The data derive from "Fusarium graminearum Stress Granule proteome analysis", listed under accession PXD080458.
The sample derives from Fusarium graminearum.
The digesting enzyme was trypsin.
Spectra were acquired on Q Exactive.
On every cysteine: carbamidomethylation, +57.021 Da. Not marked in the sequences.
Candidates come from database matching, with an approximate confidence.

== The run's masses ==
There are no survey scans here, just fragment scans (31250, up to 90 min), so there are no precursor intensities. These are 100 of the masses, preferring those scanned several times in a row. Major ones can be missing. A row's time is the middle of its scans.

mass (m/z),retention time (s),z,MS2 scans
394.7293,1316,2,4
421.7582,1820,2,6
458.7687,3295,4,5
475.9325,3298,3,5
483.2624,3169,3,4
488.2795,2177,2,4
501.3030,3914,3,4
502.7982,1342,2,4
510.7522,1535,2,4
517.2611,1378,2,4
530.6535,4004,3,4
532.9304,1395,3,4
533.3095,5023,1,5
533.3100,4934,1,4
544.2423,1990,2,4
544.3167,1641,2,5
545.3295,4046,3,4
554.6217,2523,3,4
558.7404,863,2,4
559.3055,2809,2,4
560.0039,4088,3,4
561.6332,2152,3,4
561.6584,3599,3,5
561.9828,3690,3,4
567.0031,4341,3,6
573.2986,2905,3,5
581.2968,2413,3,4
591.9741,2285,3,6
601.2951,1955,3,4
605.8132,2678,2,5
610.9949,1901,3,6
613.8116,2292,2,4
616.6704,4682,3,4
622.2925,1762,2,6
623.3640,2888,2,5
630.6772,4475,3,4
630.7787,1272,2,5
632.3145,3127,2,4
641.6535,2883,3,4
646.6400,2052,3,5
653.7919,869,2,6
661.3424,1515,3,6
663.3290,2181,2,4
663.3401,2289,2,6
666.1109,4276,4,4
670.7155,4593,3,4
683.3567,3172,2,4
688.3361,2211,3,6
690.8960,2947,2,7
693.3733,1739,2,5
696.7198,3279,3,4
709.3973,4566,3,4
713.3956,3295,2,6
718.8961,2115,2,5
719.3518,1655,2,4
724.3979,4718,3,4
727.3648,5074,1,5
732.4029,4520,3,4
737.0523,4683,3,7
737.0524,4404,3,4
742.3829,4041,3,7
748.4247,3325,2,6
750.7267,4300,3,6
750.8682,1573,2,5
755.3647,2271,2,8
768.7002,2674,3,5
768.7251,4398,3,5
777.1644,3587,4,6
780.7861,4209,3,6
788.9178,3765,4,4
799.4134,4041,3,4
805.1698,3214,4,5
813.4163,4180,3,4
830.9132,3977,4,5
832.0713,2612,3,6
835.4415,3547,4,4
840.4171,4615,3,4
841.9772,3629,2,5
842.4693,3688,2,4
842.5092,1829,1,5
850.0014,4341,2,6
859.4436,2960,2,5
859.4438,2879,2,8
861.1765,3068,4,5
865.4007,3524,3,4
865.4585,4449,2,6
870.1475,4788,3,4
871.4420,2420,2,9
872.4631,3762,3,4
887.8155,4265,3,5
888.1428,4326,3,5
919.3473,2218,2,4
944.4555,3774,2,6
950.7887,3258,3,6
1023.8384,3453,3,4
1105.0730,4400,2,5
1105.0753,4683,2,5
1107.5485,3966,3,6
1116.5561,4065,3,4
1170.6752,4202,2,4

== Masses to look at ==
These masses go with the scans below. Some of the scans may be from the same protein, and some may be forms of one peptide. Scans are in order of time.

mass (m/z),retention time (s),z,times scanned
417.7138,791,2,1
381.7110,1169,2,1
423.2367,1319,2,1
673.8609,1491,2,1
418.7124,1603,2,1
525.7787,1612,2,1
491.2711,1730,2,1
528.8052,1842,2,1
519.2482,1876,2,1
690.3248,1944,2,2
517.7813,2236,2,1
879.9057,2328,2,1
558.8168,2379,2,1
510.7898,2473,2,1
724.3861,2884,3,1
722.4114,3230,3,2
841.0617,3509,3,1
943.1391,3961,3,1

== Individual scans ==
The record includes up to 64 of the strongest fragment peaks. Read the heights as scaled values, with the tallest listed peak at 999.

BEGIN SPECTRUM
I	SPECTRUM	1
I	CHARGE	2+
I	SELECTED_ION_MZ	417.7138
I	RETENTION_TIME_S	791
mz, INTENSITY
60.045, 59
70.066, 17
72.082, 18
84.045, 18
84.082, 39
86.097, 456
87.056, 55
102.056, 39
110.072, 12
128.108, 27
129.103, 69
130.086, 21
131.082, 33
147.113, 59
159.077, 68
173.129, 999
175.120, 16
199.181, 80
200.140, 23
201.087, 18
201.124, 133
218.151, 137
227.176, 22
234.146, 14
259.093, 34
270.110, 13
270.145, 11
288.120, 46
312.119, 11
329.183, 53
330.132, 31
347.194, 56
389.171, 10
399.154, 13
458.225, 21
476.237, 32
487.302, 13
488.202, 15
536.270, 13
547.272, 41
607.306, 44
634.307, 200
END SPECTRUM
Candidate: SLSAEEAK
P(correct): 99%
From: Uncharacterized protein (FUG_LOCUS355961, A0A2H3FKQ9, Gibberella zeae)
Fragment assignments:
173.13: a(2)
86.10: Imm-L/I
634.31: y(6)
218.15: y(2)
201.12: b(2)
129.10: y(1)-H2O
159.08: internal-SA
60.05: a(1)
147.11: y(1)
347.19: y(3)
329.18: y(3)-H2O
288.12: internal-SAE
547.27: y(5)
84.08: Imm-K-NH3
102.06: Imm-E
259.09: internal-EE
131.08: internal-SA-CO
476.24: y(4)
330.13: internal-AEE
200.14: y(2)-H2O
130.09: y(1)-NH3
458.23: y(4)-H2O
84.05: Imm-E-H2O
201.09: internal-AE
270.11: internal-SAE-H2O
270.15: b(3)-H2O
312.12: internal-AEE-H2O

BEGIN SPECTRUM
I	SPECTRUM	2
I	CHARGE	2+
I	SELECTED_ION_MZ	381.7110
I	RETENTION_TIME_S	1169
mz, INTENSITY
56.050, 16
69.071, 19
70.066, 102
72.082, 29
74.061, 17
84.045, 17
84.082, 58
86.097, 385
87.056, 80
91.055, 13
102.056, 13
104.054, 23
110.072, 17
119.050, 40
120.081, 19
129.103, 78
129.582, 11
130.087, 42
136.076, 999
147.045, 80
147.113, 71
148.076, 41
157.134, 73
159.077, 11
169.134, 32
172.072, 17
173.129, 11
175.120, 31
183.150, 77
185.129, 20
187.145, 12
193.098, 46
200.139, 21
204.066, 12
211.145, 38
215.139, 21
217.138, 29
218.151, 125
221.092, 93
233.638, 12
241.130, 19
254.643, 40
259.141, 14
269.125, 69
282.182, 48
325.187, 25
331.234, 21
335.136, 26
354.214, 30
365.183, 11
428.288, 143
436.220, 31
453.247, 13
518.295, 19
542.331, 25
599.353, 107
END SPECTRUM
Candidate: YGNPIAK
P(correct): 99%
From: Uncharacterized protein (FUG_LOCUS355961, A0A2H3FKQ9, Gibberella zeae)
Fragment assignments:
136.08: Imm-Y
86.10: Imm-L/I
428.29: y(4)
218.15: y(2)
599.35: y(6)
70.07: Imm-P
221.09: b(2)
87.06: Imm-N
129.10: y(1)-H2O
183.15: internal-PI-CO
157.13: internal-IA-CO
147.11: y(1)
269.13: internal-GNP
84.08: Imm-K-NH3
282.18: internal-PIA
193.10: a(2)
130.09: y(1)-NH3
211.15: internal-PI
335.14: b(3)
542.33: y(5)
325.19: internal-NPI
200.14: y(2)-H2O
331.23: y(3)
185.13: internal-IA
172.07: internal-GN

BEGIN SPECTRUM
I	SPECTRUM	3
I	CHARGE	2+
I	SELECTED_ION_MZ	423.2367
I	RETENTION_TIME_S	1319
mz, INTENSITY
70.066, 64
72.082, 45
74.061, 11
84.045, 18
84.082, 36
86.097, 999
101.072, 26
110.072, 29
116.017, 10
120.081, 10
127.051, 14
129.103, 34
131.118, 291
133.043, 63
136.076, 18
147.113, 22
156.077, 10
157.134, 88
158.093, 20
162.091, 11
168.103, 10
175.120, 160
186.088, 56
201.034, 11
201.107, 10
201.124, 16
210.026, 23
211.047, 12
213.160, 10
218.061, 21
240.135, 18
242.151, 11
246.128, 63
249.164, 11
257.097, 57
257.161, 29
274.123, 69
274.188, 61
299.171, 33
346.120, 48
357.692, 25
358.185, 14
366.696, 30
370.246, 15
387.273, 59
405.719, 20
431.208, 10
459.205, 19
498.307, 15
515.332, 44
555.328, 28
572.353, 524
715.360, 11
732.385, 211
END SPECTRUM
Candidate: LCGQIVR
P(correct): 99%
From: Uncharacterized protein (FUG_LOCUS355961, A0A2H3FKQ9, Gibberella zeae)
Fragment assignments:
86.10: Imm-L/I
572.35: y(5)
732.39: y(6)
175.12: y(1)
274.12: b(2)
133.04: Imm-C(cam)
246.13: a(2)
274.19: y(2)
387.27: y(3)
186.09: internal-GQ
346.12: internal-CGQ
72.08: Imm-V
515.33: y(4)
299.17: internal-GQI
366.70: y(6) 2+
257.16: y(2)-NH3
555.33: y(5)-NH3
101.07: Imm-Q
218.06: internal-CG
158.09: y(1)-NH3
459.21: b(4)
84.05: Imm-Q-NH3
498.31: y(4)-NH3
370.25: y(3)-NH3
358.19: y(6)-NH3 2+
715.36: y(6)-NH3
242.15: internal-QI
213.16: internal-IV
431.21: a(4)

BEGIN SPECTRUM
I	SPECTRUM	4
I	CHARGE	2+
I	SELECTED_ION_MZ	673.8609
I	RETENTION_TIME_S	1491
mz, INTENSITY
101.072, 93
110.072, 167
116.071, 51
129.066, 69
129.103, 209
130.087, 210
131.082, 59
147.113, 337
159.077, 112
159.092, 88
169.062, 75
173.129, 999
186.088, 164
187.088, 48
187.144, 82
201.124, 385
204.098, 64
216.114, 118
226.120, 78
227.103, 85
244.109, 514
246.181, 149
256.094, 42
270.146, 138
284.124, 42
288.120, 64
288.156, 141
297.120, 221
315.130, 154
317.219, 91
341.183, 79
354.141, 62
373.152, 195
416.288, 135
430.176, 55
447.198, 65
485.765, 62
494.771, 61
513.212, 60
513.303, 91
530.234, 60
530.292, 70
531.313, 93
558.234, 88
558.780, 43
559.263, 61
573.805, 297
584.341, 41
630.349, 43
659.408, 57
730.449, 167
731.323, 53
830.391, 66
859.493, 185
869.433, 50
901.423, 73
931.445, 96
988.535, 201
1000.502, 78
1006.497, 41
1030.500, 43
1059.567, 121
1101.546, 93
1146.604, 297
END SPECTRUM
Relative to scan 1, this peptide measures about 512.29 Da heavier. The peaks in common include that scan's b(2) and y(1). Moved by the same mass: scan 1's y(2) to 730.45 (y(7) here), y(3) to 859.49 (y(8) here), y(4) to 988.54 (y(9) here), y(5) to 1059.57 (y(10) here), y(6) to 1146.60 (y(11) here).
Candidate: SLSAEEAKDVAVK
P(correct): 99%
From: Uncharacterized protein (FUG_LOCUS355961, A0A2H3FKQ9, Gibberella zeae)
Fragment assignments:
173.13: a(2)
201.12: b(2)
147.11: y(1)
573.81: y(11) 2+
1146.60: y(11)
130.09: y(1)-NH3
129.10: y(1)-H2O
988.54: y(9)
859.49: y(8)
730.45: y(7)
246.18: y(2)
288.16: b(3)
270.15: b(3)-H2O
416.29: y(4)
1059.57: y(10)
159.08: internal-SA
931.45: b(9)
531.31: y(5)
1101.55: b(11)
317.22: y(3)
513.30: y(5)-H2O
341.18: b(4)-H2O
530.29: y(10) 2+
288.12: internal-SAE
485.77: y(9)-H2O 2+
494.77: y(9) 2+
131.08: internal-SA-CO
659.41: y(6)
630.35: y(12) 2+
1030.50: b(10)

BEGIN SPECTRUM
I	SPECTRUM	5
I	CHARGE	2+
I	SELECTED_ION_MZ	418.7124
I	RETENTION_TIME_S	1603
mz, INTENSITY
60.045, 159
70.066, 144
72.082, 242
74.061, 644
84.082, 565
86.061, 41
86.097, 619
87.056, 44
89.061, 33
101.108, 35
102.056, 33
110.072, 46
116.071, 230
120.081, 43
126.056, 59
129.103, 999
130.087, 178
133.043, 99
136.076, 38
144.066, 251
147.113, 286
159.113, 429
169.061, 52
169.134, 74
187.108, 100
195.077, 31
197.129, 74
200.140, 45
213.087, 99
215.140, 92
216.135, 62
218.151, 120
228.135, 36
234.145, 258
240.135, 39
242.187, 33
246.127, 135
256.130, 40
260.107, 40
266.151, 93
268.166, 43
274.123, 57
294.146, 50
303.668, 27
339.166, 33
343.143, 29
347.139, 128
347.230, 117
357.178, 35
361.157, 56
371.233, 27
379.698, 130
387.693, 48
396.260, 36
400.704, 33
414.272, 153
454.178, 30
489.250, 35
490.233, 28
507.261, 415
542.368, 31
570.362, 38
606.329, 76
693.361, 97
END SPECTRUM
Candidate: [Acetyl]-TSVCLSK
P(correct): 99%
From: Uncharacterized protein (FUG_LOCUS355961, A0A2H3FKQ9, Gibberella zeae)
Fragment assignments:
129.10: y(1)-H2O
74.06: Imm-T
86.10: Imm-L/I
84.08: Imm-K-NH3
507.26: y(4)
147.11: y(1)
234.15: y(2)
144.07: b(1)
72.08: Imm-V
116.07: a(1)
130.09: y(1)-NH3
60.05: Imm-S
347.14: internal-SVC
347.23: y(3)
213.09: b(2)-H2O
133.04: Imm-C(cam)
693.36: y(6)
606.33: y(5)
216.14: y(2)-H2O
361.16: internal-CLS
489.25: y(4)-H2O
101.11: Imm-K
343.14: internal-CLS-H2O
490.23: y(4)-NH3
303.67: y(5) 2+

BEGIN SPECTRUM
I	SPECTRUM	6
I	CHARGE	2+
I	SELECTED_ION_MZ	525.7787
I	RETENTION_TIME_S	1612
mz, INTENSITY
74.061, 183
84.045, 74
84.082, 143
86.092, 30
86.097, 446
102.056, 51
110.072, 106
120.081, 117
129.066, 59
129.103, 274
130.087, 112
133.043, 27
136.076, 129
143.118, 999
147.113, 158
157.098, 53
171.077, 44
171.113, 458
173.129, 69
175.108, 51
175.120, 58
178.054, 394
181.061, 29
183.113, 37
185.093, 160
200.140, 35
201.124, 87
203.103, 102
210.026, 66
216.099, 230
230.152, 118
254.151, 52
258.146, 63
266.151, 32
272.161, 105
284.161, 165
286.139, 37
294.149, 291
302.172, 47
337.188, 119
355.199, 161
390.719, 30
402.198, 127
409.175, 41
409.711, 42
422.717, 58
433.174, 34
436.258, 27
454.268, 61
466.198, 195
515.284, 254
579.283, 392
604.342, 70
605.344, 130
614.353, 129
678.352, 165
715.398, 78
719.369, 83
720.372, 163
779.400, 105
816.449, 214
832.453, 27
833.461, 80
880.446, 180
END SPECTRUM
Candidate: AVTTVLGDM[Oxidation]K
P(correct): 99%
From: Uncharacterized protein (FUG_LOCUS355961, A0A2H3FKQ9, Gibberella zeae)
Fragment assignments:
143.12: a(2)
171.11: b(2)
86.10: Imm-L/I
579.28: y(5)
294.15: y(2)
129.10: y(1)-H2O
515.28: y(5)-CH4SO
816.45: y(8)-CH4SO
466.20: y(4)
74.06: Imm-T
880.45: y(8)
678.35: y(6)
284.16: internal-VTT-H2O
355.20: b(4)-H2O
185.09: internal-TT-H2O
147.11: y(1)
84.08: Imm-K-NH3
614.35: y(6)-CH4SO
402.20: y(4)-CH4SO
230.15: y(2)-CH4SO
130.09: y(1)-NH3
272.16: b(3)
779.40: y(7)
203.10: internal-TT
201.12: internal-VT
715.40: y(7)-CH4SO
173.13: internal-VT-CO
454.27: b(5)-H2O
254.15: b(3)-H2O
175.11: internal-TT-CO
302.17: internal-VTT
409.18: y(3)
286.14: internal-LGD
183.11: internal-VT-H2O
433.17: internal-LGDM[Oxidation]

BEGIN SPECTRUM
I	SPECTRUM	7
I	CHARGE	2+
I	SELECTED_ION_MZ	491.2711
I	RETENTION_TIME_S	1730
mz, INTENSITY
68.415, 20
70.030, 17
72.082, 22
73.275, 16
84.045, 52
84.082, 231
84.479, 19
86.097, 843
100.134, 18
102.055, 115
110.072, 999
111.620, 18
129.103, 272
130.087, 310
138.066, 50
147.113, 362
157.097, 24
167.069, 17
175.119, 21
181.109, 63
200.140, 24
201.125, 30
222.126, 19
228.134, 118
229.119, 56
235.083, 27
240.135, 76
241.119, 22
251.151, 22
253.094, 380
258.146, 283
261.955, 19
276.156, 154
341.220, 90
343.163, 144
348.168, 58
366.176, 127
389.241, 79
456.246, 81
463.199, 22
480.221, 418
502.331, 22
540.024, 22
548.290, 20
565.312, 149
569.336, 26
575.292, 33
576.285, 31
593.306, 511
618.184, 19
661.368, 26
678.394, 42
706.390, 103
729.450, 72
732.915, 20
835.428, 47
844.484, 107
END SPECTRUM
Candidate: HDINILEK
P(correct): 99%
From: Uncharacterized protein (FUG_LOCUS355961, A0A2H3FKQ9, Gibberella zeae)
Fragment assignments:
110.07: Imm-H
86.10: Imm-L/I
593.31: b(5)
480.22: b(4)
253.09: b(2)
147.11: y(1)
130.09: y(1)-NH3
258.15: y(2)-H2O
129.10: y(1)-H2O
84.08: Imm-K-NH3
276.16: y(2)
565.31: a(5)
343.16: internal-DIN
366.18: b(3)
228.13: internal-IN
102.06: Imm-E
844.48: y(7)
706.39: b(6)
341.22: internal-INI
456.25: internal-DINI
389.24: y(3)
729.45: y(6)
348.17: b(3)-H2O
229.12: internal-DI
84.05: Imm-E-H2O
835.43: b(7)
678.39: a(6)
575.29: b(5)-H2O
576.29: b(5)-NH3
201.13: internal-DI-CO
235.08: b(2)-H2O
200.14: internal-IN-CO
463.20: b(4)-NH3

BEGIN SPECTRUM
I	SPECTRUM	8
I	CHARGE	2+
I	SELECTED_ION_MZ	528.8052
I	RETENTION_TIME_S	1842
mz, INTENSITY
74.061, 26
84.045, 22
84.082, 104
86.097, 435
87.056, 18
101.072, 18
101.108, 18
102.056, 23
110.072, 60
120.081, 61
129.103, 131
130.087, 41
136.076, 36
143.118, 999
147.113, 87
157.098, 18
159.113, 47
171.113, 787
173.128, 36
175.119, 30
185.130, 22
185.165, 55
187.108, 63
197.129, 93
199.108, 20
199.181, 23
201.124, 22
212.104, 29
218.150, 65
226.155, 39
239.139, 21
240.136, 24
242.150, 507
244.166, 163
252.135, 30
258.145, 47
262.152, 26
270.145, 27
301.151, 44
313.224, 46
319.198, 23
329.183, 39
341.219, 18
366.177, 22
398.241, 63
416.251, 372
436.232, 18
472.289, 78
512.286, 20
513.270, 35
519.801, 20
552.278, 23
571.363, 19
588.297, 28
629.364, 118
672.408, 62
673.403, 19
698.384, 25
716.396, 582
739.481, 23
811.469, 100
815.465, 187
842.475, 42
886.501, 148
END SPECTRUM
Candidate: GLAVSVNPTAK
P(correct): 99%
From: Uncharacterized protein (FUG_LOCUS355961, A0A2H3FKQ9, Gibberella zeae)
Fragment assignments:
143.12: a(2)
171.11: b(2)
716.40: y(7)
242.15: b(3)
86.10: Imm-L/I
416.25: y(4)
815.47: y(8)
886.50: y(9)
129.10: y(1)-H2O
629.36: y(6)
84.08: Imm-K-NH3
147.11: y(1)
218.15: y(2)
187.11: internal-VS
398.24: y(4)-H2O
159.11: internal-VS-CO
258.15: internal-AVS
313.22: a(4)
301.15: internal-SVN
130.09: y(1)-NH3
513.27: y(5)-NH3
252.14: internal-PTA-H2O
212.10: internal-NP
270.15: internal-PTA
74.06: Imm-T
698.38: y(7)-H2O
240.14: internal-AVS-H2O
319.20: y(3)
185.13: internal-LA
201.12: y(2)-NH3
512.29: y(5)-H2O
199.11: internal-PT
519.80: precursor-H2O 2+
341.22: b(4)
87.06: Imm-N
101.11: Imm-K

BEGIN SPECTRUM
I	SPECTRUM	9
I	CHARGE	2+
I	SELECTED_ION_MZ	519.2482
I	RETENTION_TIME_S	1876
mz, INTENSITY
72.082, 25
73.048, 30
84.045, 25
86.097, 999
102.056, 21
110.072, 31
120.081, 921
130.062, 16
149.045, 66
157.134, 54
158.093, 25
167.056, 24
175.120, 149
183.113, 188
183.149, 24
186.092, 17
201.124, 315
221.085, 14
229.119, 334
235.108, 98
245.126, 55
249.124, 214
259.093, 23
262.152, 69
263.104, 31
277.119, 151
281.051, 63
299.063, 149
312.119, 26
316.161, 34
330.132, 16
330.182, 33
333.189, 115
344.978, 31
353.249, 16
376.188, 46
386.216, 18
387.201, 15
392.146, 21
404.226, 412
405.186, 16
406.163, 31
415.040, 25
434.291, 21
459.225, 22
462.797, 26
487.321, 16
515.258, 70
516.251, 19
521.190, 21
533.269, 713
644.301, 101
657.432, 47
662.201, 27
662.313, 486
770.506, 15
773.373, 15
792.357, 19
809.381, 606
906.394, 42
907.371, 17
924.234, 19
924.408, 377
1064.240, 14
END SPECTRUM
Candidate: LDFEEAASR
P(correct): 99%
From: Uncharacterized protein (FUG_LOCUS355961, A0A2H3FKQ9, Gibberella zeae)
Fragment assignments:
86.10: Imm-L/I
120.08: Imm-F
533.27: y(5)
809.38: y(7)
662.31: y(6)
404.23: y(4)
924.41: y(8)
229.12: b(2)
201.12: a(2)
249.12: internal-FE-CO
277.12: internal-FE
175.12: y(1)
333.19: y(3)
644.30: y(6)-H2O
235.11: internal-DF-CO
515.26: y(5)-H2O
262.15: y(2)
245.13: y(2)-NH3
376.19: b(3)
906.39: y(8)-H2O
316.16: y(3)-NH3
263.10: internal-DF
406.16: internal-FEE
312.12: internal-EEA-H2O
158.09: y(1)-NH3
84.05: Imm-E-H2O
259.09: internal-EE
521.19: internal-DFEE
392.15: internal-DFE
102.06: Imm-E
792.36: y(7)-NH3
386.22: y(4)-H2O
330.13: internal-EEA
387.20: y(4)-NH3

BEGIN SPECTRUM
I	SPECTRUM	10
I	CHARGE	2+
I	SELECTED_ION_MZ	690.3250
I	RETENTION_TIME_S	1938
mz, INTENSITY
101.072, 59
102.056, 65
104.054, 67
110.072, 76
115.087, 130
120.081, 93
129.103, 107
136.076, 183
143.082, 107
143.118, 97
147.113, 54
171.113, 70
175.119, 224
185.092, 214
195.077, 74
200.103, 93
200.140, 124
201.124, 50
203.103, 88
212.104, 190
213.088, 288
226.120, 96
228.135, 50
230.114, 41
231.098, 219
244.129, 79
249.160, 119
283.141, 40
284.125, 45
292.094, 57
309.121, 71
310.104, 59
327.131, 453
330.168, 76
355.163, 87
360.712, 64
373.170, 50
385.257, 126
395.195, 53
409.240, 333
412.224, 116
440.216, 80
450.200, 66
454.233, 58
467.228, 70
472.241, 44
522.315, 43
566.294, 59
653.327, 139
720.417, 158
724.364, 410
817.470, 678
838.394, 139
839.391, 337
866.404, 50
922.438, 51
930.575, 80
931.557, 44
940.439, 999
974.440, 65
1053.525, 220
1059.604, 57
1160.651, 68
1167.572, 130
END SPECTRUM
Candidate: DPNITDASVYER
P(correct): 99%
From: Uncharacterized protein (FUG_LOCUS355961, A0A2H3FKQ9, Gibberella zeae)
Fragment assignments:
940.44: y(8)
327.13: b(3)
724.36: y(6)
839.39: y(7)
213.09: b(2)
175.12: y(1)
1053.53: y(9)
185.09: a(2)
212.10: internal-PN
136.08: Imm-Y
653.33: y(5)
1167.57: y(10)
200.14: internal-NI-CO
440.22: b(4)
330.17: internal-ITD
195.08: b(2)-H2O
309.12: b(3)-H2O
467.23: y(3)
450.20: y(3)-NH3
102.06: Imm-E
566.29: y(4)
310.10: b(3)-NH3
228.14: internal-NI
373.17: internal-DASV

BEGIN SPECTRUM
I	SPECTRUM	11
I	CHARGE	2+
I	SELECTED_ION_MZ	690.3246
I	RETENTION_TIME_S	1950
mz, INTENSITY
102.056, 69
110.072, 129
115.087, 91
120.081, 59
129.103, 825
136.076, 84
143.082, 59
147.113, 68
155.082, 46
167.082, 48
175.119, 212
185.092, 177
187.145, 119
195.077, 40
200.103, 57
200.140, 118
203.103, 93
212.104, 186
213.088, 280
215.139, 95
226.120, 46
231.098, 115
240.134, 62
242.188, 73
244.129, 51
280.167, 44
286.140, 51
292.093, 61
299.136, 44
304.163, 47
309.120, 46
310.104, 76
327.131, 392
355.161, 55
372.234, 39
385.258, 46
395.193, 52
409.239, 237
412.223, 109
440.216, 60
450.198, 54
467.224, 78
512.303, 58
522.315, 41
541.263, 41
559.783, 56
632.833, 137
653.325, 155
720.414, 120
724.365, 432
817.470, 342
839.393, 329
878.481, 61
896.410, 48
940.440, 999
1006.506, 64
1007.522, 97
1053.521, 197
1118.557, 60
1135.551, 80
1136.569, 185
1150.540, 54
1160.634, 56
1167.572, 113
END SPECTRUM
The same precursor as scan 10 and at about the same time. Shared peaks include scan 10's y(1), y(3), y(5), y(6), y(7), y(8), y(9) and y(10).
Candidate: DPNITDASVYER
P(correct): 99%
From: Uncharacterized protein (FUG_LOCUS355961, A0A2H3FKQ9, Gibberella zeae)
Fragment assignments:
940.44: y(8)
724.37: y(6)
327.13: b(3)
839.39: y(7)
213.09: b(2)
175.12: y(1)
1053.52: y(9)
212.10: internal-PN
185.09: a(2)
653.33: y(5)
187.15: internal-IT-CO
1167.57: y(10)
412.22: a(4)
215.14: internal-IT
136.08: Imm-Y
467.22: y(3)
310.10: b(3)-NH3
102.06: Imm-E
440.22: b(4)
450.20: y(3)-NH3
1150.54: y(10)-NH3
896.41: b(9)-NH3
304.16: y(2)
309.12: b(3)-H2O
299.14: a(3)
541.26: b(5)
195.08: b(2)-H2O

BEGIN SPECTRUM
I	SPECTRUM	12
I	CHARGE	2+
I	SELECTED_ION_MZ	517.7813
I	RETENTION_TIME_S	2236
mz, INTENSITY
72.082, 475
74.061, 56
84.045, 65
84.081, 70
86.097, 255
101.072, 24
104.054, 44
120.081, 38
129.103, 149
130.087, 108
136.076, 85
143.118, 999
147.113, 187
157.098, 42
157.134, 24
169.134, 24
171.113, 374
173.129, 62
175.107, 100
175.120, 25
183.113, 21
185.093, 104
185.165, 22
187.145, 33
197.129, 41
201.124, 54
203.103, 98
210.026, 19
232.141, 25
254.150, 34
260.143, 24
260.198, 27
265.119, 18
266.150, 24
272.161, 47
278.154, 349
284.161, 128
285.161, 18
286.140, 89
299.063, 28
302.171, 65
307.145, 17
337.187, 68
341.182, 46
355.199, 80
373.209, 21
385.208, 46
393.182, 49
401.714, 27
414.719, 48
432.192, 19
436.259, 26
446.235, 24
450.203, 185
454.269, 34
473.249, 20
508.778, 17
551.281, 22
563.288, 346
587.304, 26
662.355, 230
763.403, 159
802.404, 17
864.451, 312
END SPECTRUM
Compared with scan 6, this peptide measures about 15.99 Da lighter. Shared peaks include that scan's b(2), b(3) and y(1). Moved by the same mass: that scan's y(2) to 278.15, y(3) to 393.18, y(4) to 450.20, y(5) to 563.29, y(6) to 662.36.
Candidate: AVTTVLGDMK
P(correct): 99%
From: Uncharacterized protein (FUG_LOCUS355961, A0A2H3FKQ9, Gibberella zeae)
Fragment assignments:
143.12: a(2)
72.08: Imm-V
171.11: b(2)
278.15: y(2)
563.29: y(5)
864.45: y(8)
86.10: Imm-L/I
662.36: y(6)
147.11: y(1)
450.20: y(4)
763.40: y(7)
129.10: y(1)-H2O
284.16: internal-VTT-H2O
130.09: y(1)-NH3
185.09: internal-TT-H2O
175.11: internal-TT-CO
203.10: internal-TT
286.14: internal-LGD
355.20: b(4)-H2O
84.08: Imm-K-NH3
302.17: internal-VTT
173.13: internal-VT-CO
74.06: Imm-T
201.12: internal-VT
393.18: y(3)
272.16: b(3)
385.21: internal-VLGD
104.05: Imm-M
454.27: b(5)-H2O
254.15: b(3)-H2O
260.14: y(2)-H2O
373.21: b(4)
183.11: internal-VT-H2O
432.19: y(4)-H2O
508.78: precursor-H2O 2+

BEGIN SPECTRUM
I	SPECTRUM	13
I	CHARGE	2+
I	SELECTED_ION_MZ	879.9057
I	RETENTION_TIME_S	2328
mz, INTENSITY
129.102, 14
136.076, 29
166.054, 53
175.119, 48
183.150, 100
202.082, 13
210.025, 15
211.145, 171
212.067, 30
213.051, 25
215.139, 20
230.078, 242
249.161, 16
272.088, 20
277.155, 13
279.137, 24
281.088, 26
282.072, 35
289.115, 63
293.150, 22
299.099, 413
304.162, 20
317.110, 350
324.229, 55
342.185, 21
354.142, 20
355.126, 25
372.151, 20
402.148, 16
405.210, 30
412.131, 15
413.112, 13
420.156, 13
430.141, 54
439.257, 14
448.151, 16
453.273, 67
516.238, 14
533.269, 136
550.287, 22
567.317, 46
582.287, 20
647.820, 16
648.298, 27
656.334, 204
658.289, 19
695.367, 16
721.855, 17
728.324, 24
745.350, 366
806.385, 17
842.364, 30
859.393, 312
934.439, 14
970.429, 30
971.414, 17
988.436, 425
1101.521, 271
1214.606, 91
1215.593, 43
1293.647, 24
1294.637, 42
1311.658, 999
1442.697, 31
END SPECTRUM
Candidate: DNSMPLIENPDQTER
P(correct): 99%
From: Uncharacterized protein (FUG_LOCUS355961, A0A2H3FKQ9, Gibberella zeae)
Fragment assignments:
1311.66: y(11)
988.44: y(8)
299.10: b(3)-H2O
745.35: y(6)
317.11: b(3)
859.39: y(7)
1101.52: y(9)
230.08: b(2)
656.33: y(11) 2+
211.15: internal-PL
533.27: y(4)
183.15: internal-PL-CO
1214.61: y(10)
453.27: internal-PLIE
289.12: a(3)
324.23: internal-PLI
430.14: b(4)-H2O
175.12: y(1)
567.32: internal-PLIEN
1294.64: y(11)-NH3
1442.70: y(12)
842.36: y(7)-NH3
405.21: y(3)
970.43: y(8)-H2O
212.07: b(2)-H2O
648.30: y(5)
213.05: b(2)-NH3
728.32: y(6)-NH3
1293.65: y(11)-H2O
342.19: internal-MPL
304.16: y(2)
658.29: b(6)
721.86: y(12) 2+
971.41: y(8)-NH3
647.82: y(11)-NH3 2+
448.15: b(4)
516.24: y(4)-NH3
202.08: a(2)
420.16: a(4)

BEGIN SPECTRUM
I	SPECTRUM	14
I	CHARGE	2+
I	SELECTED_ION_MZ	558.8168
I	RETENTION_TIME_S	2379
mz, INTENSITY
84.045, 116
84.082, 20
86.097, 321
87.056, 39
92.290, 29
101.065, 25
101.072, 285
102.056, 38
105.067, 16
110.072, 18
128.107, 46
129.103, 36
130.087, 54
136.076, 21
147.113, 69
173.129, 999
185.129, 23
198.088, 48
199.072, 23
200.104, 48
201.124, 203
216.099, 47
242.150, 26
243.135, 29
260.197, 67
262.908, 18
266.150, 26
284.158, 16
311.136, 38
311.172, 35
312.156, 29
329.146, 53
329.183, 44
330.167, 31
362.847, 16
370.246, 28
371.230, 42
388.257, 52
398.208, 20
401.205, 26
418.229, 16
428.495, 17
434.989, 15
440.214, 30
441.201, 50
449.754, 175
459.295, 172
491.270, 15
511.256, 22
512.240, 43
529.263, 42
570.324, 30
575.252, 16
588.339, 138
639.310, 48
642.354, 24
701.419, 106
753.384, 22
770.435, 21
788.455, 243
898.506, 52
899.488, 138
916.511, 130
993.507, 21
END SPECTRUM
Candidate: SIQSLEAQLK
P(correct): 99%
From: Uncharacterized protein (FUG_LOCUS355961, A0A2H3FKQ9, Gibberella zeae)
Fragment assignments:
173.13: a(2)
86.10: Imm-L/I
101.07: Imm-Q
788.46: y(7)
201.12: b(2)
449.75: y(8)-H2O 2+
459.30: y(4)
588.34: y(5)
899.49: y(8)-NH3
916.51: y(8)
84.05: Imm-E-H2O
701.42: y(6)
147.11: y(1)
260.20: y(2)
130.09: y(1)-NH3
329.15: internal-EAQ
898.51: y(8)-H2O
388.26: y(3)
198.09: internal-QS-H2O
200.10: internal-AQ
216.10: internal-QS
329.18: b(3)
371.23: y(3)-NH3
102.06: Imm-E
311.14: internal-EAQ-H2O
129.10: y(1)-H2O
311.17: b(3)-H2O
330.17: internal-SLE
570.32: y(5)-H2O
243.14: internal-LE
312.16: b(3)-NH3
370.25: y(3)-H2O
401.21: internal-SLEA
242.15: internal-IQ
770.44: y(7)-H2O
84.08: Imm-K-NH3
398.21: b(4)-H2O

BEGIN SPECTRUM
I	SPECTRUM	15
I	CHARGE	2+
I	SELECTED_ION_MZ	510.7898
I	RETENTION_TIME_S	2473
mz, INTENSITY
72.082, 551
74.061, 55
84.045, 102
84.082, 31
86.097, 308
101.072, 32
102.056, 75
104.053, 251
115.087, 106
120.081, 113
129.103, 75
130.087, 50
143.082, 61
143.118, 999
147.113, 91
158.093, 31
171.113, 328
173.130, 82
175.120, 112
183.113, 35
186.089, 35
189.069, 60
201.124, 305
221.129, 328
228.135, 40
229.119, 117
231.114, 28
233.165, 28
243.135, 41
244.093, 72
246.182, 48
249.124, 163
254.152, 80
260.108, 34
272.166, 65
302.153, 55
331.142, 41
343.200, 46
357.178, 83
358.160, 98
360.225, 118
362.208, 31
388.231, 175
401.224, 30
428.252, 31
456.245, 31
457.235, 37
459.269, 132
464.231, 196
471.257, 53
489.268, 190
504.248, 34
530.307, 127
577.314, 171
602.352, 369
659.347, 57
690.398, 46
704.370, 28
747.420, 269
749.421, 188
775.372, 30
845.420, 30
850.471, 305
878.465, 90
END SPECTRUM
Candidate: AVTFLENVK
P(correct): 99%
From: Large ribosomal subunit protein uL22 (FUG_LOCUS512012, A0A4U9EVP8, Gibberella zeae)
Fragment assignments:
143.12: a(2)
72.08: Imm-V
602.35: y(5)
171.11: b(2)
221.13: internal-TF-CO
86.10: Imm-L/I
201.12: internal-VT
850.47: y(7)
489.27: y(4)
749.42: y(6)
249.12: internal-TF
360.23: y(3)
120.08: Imm-F
84.05: Imm-E-H2O
147.11: y(1)
357.18: internal-LEN
173.13: internal-VT-CO
254.15: b(3)-H2O
102.06: Imm-E
129.10: y(1)-H2O
244.09: internal-EN
74.06: Imm-T
471.26: y(4)-H2O
130.09: y(1)-NH3
246.18: y(2)
343.20: y(3)-NH3
243.14: internal-LE
183.11: internal-VT-H2O
504.25: internal-FLEN
456.25: internal-LENV
362.21: internal-TFL
84.08: Imm-K-NH3
401.22: b(4)-H2O
231.11: internal-TF-H2O
Probable co-eluting peptide: AAMGLIGTMR (2+, m/z 510.77): b(2) 143.08, y(1) 175.12, b(4) 331.14, y(4) 464.23, y(5) 577.31, y(6) 690.40, y(7) 747.42, y(8) 878.47

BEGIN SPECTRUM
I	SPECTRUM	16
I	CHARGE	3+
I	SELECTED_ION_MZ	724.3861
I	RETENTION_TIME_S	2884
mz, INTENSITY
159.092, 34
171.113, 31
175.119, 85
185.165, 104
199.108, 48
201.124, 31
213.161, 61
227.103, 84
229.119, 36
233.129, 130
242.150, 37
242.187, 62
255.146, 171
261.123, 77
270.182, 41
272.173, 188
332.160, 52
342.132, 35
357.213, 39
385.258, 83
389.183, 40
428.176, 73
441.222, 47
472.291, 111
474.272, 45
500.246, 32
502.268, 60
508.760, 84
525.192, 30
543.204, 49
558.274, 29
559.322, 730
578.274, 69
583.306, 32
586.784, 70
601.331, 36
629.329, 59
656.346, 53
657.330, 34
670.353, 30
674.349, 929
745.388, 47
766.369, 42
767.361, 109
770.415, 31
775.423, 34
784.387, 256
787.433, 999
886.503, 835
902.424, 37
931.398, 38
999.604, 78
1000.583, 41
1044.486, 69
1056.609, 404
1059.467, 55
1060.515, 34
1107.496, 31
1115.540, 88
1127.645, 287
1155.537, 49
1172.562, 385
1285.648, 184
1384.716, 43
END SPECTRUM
Candidate: IKDPESNPYAGIVLDSSLPR
P(correct): 99%
From: Uncharacterized protein (FUG_LOCUS355961, A0A2H3FKQ9, Gibberella zeae)
Fragment assignments:
787.43: y(7)
674.35: y(6)
886.50: y(8)
559.32: y(5)
1056.61: y(10)
1172.56: b(11)
1127.65: y(11)
784.39: b(7)
272.17: y(2)
1285.65: b(12)
255.15: y(2)-NH3
233.13: internal-PY-CO
472.29: y(4)
767.36: b(7)-NH3
185.17: internal-IV-CO
1115.54: b(10)
175.12: y(1)
227.10: internal-PE
385.26: y(3)
261.12: internal-PY
428.18: internal-PESN
586.78: b(11) 2+
578.27: b(11)-NH3 2+
242.19: b(2)
213.16: internal-IV
502.27: internal-PYAGI
332.16: internal-PYA
1155.54: b(11)-NH3
199.11: internal-PE-CO
441.22: b(8) 2+
1384.72: b(13)
766.37: b(7)-H2O
270.18: internal-GIV
389.18: internal-PYAG
357.21: b(3)
242.15: internal-AGI
229.12: internal-LD
342.13: internal-DPE
583.31: b(5)
171.11: internal-GI
201.12: internal-SL
558.27: b(10) 2+

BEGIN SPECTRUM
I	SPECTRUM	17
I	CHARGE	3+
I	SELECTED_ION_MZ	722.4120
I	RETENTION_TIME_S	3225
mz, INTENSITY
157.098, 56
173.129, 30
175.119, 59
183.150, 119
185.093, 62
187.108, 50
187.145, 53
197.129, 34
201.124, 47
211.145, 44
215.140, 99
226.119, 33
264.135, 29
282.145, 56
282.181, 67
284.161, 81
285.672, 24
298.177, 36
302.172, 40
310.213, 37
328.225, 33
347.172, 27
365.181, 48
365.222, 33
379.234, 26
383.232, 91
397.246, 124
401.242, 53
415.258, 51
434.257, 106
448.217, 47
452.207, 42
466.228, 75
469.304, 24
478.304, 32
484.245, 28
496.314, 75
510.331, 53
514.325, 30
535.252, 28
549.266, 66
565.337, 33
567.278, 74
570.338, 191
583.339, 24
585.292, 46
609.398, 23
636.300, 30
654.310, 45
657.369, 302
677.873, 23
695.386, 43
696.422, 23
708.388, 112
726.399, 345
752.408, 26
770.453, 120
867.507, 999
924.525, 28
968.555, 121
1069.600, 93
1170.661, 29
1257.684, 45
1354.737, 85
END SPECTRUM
Candidate: VSITLLSPPSTTTPISPQVAR
P(correct): 99%
From: Uncharacterized protein (FUG_LOCUS355961, A0A2H3FKQ9, Gibberella zeae)
Fragment assignments:
867.51: y(8)
726.40: y(14) 2+
657.37: y(6)
570.34: y(5)
968.56: y(9)
770.45: y(7)
183.15: internal-PI-CO
434.26: y(8) 2+
215.14: internal-IT
1069.60: y(10)
383.23: b(4)-H2O
1354.74: y(13)
284.16: internal-SIT-H2O
496.31: b(5)-H2O
282.18: b(3)-H2O
185.09: internal-SP
175.12: y(1)
157.10: internal-SP-CO
282.15: internal-SPP
187.15: internal-IT-CO
401.24: b(4)
415.26: internal-SITL
187.11: b(2)
201.12: internal-SI
585.29: internal-PPSTTT
1257.68: y(12)
211.15: internal-PI
302.17: internal-SIT
310.21: internal-ITL-H2O
298.18: internal-LSP
197.13: internal-IT-H2O
328.23: internal-ITL
226.12: internal-PQ
514.33: b(5)
173.13: internal-SI-CO
1170.66: y(11)
264.14: internal-SPP-H2O
924.53: y(18)-H2O 2+
484.25: internal-PPSTT
285.67: y(5) 2+
609.40: b(6)-H2O
677.87: y(13) 2+

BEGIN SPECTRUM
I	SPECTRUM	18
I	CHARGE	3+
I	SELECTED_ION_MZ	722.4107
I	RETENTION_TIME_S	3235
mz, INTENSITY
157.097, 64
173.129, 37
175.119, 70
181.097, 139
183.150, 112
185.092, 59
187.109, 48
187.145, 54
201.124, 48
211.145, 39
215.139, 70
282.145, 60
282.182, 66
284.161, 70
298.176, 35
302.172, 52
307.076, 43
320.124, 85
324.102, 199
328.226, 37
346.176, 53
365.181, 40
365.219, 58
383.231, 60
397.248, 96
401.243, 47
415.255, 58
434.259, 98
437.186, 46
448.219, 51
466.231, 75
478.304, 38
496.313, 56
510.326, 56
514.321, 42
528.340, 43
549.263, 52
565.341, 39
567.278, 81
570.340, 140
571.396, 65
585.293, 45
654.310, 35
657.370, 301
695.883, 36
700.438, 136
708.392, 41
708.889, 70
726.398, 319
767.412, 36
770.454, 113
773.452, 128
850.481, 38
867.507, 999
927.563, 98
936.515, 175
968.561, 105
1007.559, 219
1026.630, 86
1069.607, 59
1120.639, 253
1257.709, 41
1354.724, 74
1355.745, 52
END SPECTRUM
The same precursor as scan 17 and at about the same time. Shared peaks include that scan's y(6), y(7), y(8), y(8) 2+, y(9), y(10), y(13) and y(14) 2+.
Candidate: VSITLLSPPSTTTPISPQVAR
P(correct): 99%
From: Uncharacterized protein (FUG_LOCUS355961, A0A2H3FKQ9, Gibberella zeae)
Fragment assignments:
867.51: y(8)
726.40: y(14) 2+
657.37: y(6)
570.34: y(5)
770.45: y(7)
183.15: internal-PI-CO
968.56: y(9)
434.26: y(8) 2+
1354.72: y(13)
175.12: y(1)
284.16: internal-SIT-H2O
215.14: internal-IT
282.18: b(3)-H2O
157.10: internal-SP-CO
282.15: internal-SPP
383.23: b(4)-H2O
185.09: internal-SP
1069.61: y(10)
415.26: internal-SITL
496.31: b(5)-H2O
187.15: internal-IT-CO
302.17: internal-SIT
187.11: b(2)
201.12: internal-SI
401.24: b(4)
585.29: internal-PPSTTT
514.32: b(5)
211.15: internal-PI
850.48: y(8)-NH3
328.23: internal-ITL
173.13: internal-SI-CO
298.18: internal-LSP

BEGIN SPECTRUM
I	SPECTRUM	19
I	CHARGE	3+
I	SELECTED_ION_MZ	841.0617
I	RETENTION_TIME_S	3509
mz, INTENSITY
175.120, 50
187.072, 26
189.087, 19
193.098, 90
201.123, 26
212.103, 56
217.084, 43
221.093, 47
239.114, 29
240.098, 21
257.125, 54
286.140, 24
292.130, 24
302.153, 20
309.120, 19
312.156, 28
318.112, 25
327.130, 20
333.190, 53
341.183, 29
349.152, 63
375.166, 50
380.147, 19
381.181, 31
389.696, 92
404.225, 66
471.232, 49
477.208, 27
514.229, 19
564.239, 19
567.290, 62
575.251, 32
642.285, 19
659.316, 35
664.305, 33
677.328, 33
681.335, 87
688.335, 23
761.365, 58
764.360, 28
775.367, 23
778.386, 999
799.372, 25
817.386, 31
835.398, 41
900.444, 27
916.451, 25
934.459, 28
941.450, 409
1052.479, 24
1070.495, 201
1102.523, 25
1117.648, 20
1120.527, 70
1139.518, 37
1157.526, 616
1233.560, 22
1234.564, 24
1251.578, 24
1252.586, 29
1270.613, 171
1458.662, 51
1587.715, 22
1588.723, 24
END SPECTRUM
Candidate: GYQQSLSAVEGMISEYPNYASAR
P(correct): 99%
From: Uncharacterized protein (FUG_LOCUS355961, A0A2H3FKQ9, Gibberella zeae)
Fragment assignments:
778.39: y(7)
1157.53: y(10)
941.45: y(8)
1070.50: y(9)
1270.61: y(11)
389.70: y(7) 2+
193.10: a(2)
681.34: y(6)
1120.53: b(11)
404.23: y(4)
349.15: b(3)
567.29: y(5)
761.37: y(7)-NH3
212.10: internal-PN
257.13: internal-QQ
333.19: y(3)
1458.66: y(13)
175.12: y(1)
375.17: internal-YPN
471.23: y(8) 2+
221.09: b(2)
217.08: internal-SE
835.40: b(8)
1139.52: y(10)-H2O
659.32: b(6)-H2O
677.33: b(6)
664.31: y(6)-NH3
817.39: b(8)-H2O
381.18: y(7)-NH3 2+
1252.59: b(12) M+1
934.46: b(9)
764.36: b(7)
477.21: b(4)
187.07: internal-EG
201.12: internal-SL
318.11: internal-EGM
1102.52: b(11)-H2O
916.45: b(9)-H2O
1052.48: y(9)-H2O
1251.58: b(12)
286.14: internal-VEG
292.13: internal-YQ
1234.56: b(12)-H2O M+1
1588.72: y(14) M+1
1587.72: y(14)
1233.56: b(12)-H2O
302.15: internal-GMI
564.24: b(5)
380.15: internal-SEY
189.09: internal-SE-CO

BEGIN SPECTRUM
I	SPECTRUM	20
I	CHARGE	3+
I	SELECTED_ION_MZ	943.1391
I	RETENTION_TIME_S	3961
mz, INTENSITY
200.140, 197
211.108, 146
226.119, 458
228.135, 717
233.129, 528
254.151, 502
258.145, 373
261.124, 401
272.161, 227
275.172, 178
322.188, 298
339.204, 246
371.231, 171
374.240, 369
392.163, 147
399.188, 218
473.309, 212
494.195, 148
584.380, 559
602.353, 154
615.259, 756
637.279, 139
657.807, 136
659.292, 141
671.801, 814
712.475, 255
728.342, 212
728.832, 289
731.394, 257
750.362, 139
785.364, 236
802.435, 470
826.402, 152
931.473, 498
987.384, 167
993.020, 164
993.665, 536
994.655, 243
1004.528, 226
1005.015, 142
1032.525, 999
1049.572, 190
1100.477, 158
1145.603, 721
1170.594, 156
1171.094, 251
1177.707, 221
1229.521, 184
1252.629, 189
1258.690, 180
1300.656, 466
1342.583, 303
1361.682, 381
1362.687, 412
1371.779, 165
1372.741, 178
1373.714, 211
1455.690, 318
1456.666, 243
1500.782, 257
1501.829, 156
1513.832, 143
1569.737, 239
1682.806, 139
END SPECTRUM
Candidate: INPYMSNPCHIELILTEAEEVVQK
P(correct): 99%
From: Large ribosomal subunit protein uL22 (FUG_LOCUS512012, A0A4U9EVP8, Gibberella zeae)
Fragment assignments:
1032.53: y(9)
1145.60: y(10)
228.14: b(2)
931.47: y(8)
802.44: y(7)
1300.66: y(22) 2+
258.15: y(2)-NH3
374.24: y(3)
731.39: y(6)
1171.09: y(20) 2+ M+1
1569.74: b(13)
785.36: b(13) 2+
1004.53: y(17) 2+
473.31: y(4)
200.14: a(2)
1258.69: y(11)
275.17: y(2)
1371.78: y(12)
1170.59: y(20) 2+
602.35: y(5)
392.16: internal-PYM
211.11: b(2)-NH3
1682.81: b(14)
637.28: internal-PCHIE
750.36: internal-PCHIEL
Probable co-eluting peptide: GTIVM[Oxidation]NLLSDAAQSETWPAIKPQLVK (3+, m/z 942.84): b(3) 272.16, b(4) 371.23, y(5) 584.38, y(6) 712.48

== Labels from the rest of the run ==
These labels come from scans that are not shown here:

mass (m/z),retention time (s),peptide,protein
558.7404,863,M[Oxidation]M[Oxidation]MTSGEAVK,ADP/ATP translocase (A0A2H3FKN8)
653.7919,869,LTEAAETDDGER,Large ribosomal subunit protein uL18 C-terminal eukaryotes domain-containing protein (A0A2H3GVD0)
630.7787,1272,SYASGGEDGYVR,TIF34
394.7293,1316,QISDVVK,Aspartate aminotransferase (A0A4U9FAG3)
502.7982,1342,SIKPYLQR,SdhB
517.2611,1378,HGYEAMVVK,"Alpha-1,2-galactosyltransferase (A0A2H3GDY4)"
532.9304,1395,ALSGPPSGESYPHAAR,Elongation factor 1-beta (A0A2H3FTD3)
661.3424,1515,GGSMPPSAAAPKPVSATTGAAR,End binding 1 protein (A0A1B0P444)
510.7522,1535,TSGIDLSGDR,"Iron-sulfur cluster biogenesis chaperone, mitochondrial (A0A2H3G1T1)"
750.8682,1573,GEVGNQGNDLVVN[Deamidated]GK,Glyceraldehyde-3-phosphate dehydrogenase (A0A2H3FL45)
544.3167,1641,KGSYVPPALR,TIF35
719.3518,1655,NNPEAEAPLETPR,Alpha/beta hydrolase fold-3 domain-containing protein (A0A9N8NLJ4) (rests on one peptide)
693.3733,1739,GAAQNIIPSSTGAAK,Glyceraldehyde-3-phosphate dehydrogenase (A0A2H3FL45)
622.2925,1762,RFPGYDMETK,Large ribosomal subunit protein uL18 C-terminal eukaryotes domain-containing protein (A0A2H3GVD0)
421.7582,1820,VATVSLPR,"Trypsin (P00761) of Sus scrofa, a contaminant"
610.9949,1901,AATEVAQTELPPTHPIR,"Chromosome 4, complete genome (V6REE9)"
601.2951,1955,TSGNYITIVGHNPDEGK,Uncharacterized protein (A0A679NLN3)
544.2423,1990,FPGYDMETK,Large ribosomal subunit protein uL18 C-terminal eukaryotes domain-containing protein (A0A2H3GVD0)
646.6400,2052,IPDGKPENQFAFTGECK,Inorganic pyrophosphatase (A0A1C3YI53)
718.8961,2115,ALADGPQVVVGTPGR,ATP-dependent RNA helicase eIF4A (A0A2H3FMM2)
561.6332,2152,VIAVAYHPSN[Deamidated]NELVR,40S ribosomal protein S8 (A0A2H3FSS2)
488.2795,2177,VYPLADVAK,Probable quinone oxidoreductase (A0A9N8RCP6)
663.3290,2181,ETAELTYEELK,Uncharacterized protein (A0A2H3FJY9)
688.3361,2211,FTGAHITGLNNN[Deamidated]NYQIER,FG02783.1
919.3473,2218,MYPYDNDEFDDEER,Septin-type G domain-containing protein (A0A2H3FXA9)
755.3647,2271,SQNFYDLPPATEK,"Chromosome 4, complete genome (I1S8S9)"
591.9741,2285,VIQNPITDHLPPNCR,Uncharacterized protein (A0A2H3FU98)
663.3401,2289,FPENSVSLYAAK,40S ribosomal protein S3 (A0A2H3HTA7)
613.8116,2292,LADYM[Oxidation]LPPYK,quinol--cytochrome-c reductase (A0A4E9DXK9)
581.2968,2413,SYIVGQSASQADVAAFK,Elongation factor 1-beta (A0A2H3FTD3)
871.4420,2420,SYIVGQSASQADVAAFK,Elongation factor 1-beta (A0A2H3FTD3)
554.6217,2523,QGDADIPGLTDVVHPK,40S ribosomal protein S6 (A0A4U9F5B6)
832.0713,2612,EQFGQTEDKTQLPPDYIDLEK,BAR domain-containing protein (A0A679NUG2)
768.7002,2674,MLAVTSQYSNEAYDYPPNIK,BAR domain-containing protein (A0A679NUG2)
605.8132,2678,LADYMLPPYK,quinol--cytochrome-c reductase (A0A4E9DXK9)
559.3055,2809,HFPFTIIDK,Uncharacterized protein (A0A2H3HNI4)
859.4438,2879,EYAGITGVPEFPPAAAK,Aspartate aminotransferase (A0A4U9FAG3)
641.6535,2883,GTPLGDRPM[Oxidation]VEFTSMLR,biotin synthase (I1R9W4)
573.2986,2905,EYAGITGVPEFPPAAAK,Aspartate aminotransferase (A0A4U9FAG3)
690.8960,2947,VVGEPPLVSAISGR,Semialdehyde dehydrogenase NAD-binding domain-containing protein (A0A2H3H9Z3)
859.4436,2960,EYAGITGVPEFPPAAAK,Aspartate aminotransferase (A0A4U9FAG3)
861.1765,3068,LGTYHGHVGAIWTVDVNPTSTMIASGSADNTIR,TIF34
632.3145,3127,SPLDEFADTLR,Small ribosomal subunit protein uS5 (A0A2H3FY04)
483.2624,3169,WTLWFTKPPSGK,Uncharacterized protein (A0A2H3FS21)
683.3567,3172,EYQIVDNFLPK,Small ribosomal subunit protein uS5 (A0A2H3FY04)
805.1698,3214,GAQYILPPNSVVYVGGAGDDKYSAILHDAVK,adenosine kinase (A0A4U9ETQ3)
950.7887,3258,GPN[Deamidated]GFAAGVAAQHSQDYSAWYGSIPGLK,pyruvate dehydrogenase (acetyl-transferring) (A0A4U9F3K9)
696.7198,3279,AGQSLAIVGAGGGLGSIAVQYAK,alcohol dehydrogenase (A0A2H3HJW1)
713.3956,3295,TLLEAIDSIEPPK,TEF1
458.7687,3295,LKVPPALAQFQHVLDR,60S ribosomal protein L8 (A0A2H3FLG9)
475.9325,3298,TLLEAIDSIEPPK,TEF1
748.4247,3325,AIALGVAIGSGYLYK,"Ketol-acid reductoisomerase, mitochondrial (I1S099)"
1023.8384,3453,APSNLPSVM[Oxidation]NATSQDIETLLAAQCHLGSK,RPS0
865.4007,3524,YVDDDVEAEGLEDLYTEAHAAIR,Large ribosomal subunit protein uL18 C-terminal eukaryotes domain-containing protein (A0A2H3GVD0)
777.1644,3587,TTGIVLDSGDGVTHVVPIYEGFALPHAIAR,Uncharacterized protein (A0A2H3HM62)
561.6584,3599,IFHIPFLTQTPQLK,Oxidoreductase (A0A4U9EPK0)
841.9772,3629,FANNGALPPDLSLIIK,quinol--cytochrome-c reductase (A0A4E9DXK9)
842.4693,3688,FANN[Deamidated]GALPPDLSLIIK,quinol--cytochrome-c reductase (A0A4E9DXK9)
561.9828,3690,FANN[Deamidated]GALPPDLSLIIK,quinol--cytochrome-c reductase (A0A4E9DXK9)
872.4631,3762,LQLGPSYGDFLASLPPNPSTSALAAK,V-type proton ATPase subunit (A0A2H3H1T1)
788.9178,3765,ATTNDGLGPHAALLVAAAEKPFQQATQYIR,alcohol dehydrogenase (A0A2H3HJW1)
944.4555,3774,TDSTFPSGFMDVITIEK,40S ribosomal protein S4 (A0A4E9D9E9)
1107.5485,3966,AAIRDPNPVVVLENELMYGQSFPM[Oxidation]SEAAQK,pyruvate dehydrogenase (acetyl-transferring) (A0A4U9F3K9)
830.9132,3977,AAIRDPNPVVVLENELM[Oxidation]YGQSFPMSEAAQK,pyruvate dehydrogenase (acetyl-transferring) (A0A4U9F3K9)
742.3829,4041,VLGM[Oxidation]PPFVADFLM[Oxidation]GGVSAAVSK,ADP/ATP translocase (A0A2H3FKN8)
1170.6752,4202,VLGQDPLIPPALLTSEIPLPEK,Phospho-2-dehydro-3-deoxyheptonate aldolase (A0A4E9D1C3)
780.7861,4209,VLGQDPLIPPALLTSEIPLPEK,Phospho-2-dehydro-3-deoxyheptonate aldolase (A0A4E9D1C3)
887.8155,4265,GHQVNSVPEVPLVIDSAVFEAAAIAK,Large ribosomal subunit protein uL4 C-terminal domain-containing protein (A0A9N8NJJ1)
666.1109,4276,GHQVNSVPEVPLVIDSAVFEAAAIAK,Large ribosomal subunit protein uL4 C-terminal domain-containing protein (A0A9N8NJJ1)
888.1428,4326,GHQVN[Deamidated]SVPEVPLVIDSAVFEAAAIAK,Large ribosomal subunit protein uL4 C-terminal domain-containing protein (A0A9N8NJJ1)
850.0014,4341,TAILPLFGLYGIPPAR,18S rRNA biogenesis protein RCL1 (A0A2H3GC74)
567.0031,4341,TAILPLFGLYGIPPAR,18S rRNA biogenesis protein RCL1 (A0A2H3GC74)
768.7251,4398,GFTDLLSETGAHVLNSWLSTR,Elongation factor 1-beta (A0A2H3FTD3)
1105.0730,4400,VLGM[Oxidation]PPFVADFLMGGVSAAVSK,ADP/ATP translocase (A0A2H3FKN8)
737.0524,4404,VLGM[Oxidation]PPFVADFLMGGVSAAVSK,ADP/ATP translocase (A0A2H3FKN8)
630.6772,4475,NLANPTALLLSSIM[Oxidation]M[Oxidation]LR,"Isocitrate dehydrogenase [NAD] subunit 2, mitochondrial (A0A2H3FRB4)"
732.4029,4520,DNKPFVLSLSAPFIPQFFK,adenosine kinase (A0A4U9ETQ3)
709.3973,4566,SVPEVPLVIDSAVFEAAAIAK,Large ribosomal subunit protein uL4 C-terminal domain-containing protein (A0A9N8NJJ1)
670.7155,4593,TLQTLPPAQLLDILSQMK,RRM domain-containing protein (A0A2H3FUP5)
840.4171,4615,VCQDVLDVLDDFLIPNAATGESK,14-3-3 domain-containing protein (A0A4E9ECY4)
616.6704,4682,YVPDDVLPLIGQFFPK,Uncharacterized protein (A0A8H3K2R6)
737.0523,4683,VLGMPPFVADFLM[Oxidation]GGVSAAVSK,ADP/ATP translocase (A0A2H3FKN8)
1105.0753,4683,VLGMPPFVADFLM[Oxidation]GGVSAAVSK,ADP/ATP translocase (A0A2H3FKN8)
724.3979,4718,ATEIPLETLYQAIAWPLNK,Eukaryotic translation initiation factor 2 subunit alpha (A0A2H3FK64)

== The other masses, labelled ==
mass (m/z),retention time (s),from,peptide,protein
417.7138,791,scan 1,SLSAEEAK,Uncharacterized protein (A0A2H3FKQ9)
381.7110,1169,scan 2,YGNPIAK,Uncharacterized protein (A0A2H3FKQ9)
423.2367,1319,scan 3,LCGQIVR,Uncharacterized protein (A0A2H3FKQ9)
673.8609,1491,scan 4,SLSAEEAKDVAVK,Uncharacterized protein (A0A2H3FKQ9)
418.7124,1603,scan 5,[Acetyl]-TSVCLSK,Uncharacterized protein (A0A2H3FKQ9)
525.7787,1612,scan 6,AVTTVLGDM[Oxidation]K,Uncharacterized protein (A0A2H3FKQ9)
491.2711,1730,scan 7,HDINILEK,Uncharacterized protein (A0A2H3FKQ9)
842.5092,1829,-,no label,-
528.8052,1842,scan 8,GLAVSVNPTAK,Uncharacterized protein (A0A2H3FKQ9)
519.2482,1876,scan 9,LDFEEAASR,Uncharacterized protein (A0A2H3FKQ9)
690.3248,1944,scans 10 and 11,DPNITDASVYER,Uncharacterized protein (A0A2H3FKQ9)
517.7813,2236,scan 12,AVTTVLGDMK,Uncharacterized protein (A0A2H3FKQ9)
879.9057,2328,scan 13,DNSMPLIENPDQTER,Uncharacterized protein (A0A2H3FKQ9)
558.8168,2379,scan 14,SIQSLEAQLK,Uncharacterized protein (A0A2H3FKQ9)
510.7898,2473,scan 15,AVTFLENVK,Large ribosomal subunit protein uL22 (A0A4U9EVP8)
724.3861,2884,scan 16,IKDPESNPYAGIVLDSSLPR,Uncharacterized protein (A0A2H3FKQ9)
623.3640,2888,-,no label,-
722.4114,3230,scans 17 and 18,VSITLLSPPSTTTPISPQVAR,Uncharacterized protein (A0A2H3FKQ9)
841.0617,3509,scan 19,GYQQSLSAVEGMISEYPNYASAR,Uncharacterized protein (A0A2H3FKQ9)
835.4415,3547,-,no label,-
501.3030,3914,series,"likely an ethoxylated polymer, in a series with steps of C2H4O",-
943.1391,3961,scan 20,INPYMSNPCHIELILTEAEEVVQK,Large ribosomal subunit protein uL22 (A0A4U9EVP8)
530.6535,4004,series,"likely an ethoxylated polymer, in a series with steps of C2H4O",-
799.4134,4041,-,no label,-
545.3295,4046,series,"likely an ethoxylated polymer, in a series with steps of C2H4O",-
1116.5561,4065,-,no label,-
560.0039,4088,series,"likely an ethoxylated polymer, in a series with steps of C2H4O",-
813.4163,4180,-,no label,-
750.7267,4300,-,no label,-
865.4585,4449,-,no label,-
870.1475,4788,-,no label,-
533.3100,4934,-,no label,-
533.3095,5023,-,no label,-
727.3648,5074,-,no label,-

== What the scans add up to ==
- Scans 1, 2, 3, 4, 5, 6, 7, 8, 9, 10, 11, 12, 13, 14, 16, 17, 18 and 19: 15 peptides of Uncharacterized protein (FUG_LOCUS355961, A0A2H3FKQ9, Gibberella zeae). These scans cover residues 2-48, 59-104, 126-140, 143-173, 212-220 and 228-252 of its 265 residues.
- Scans 15 and 20: 2 peptides of Large ribosomal subunit protein uL22 (FUG_LOCUS512012, A0A4U9EVP8, Gibberella zeae). These scans cover residues 67-75 and 159-182 of its 208 residues.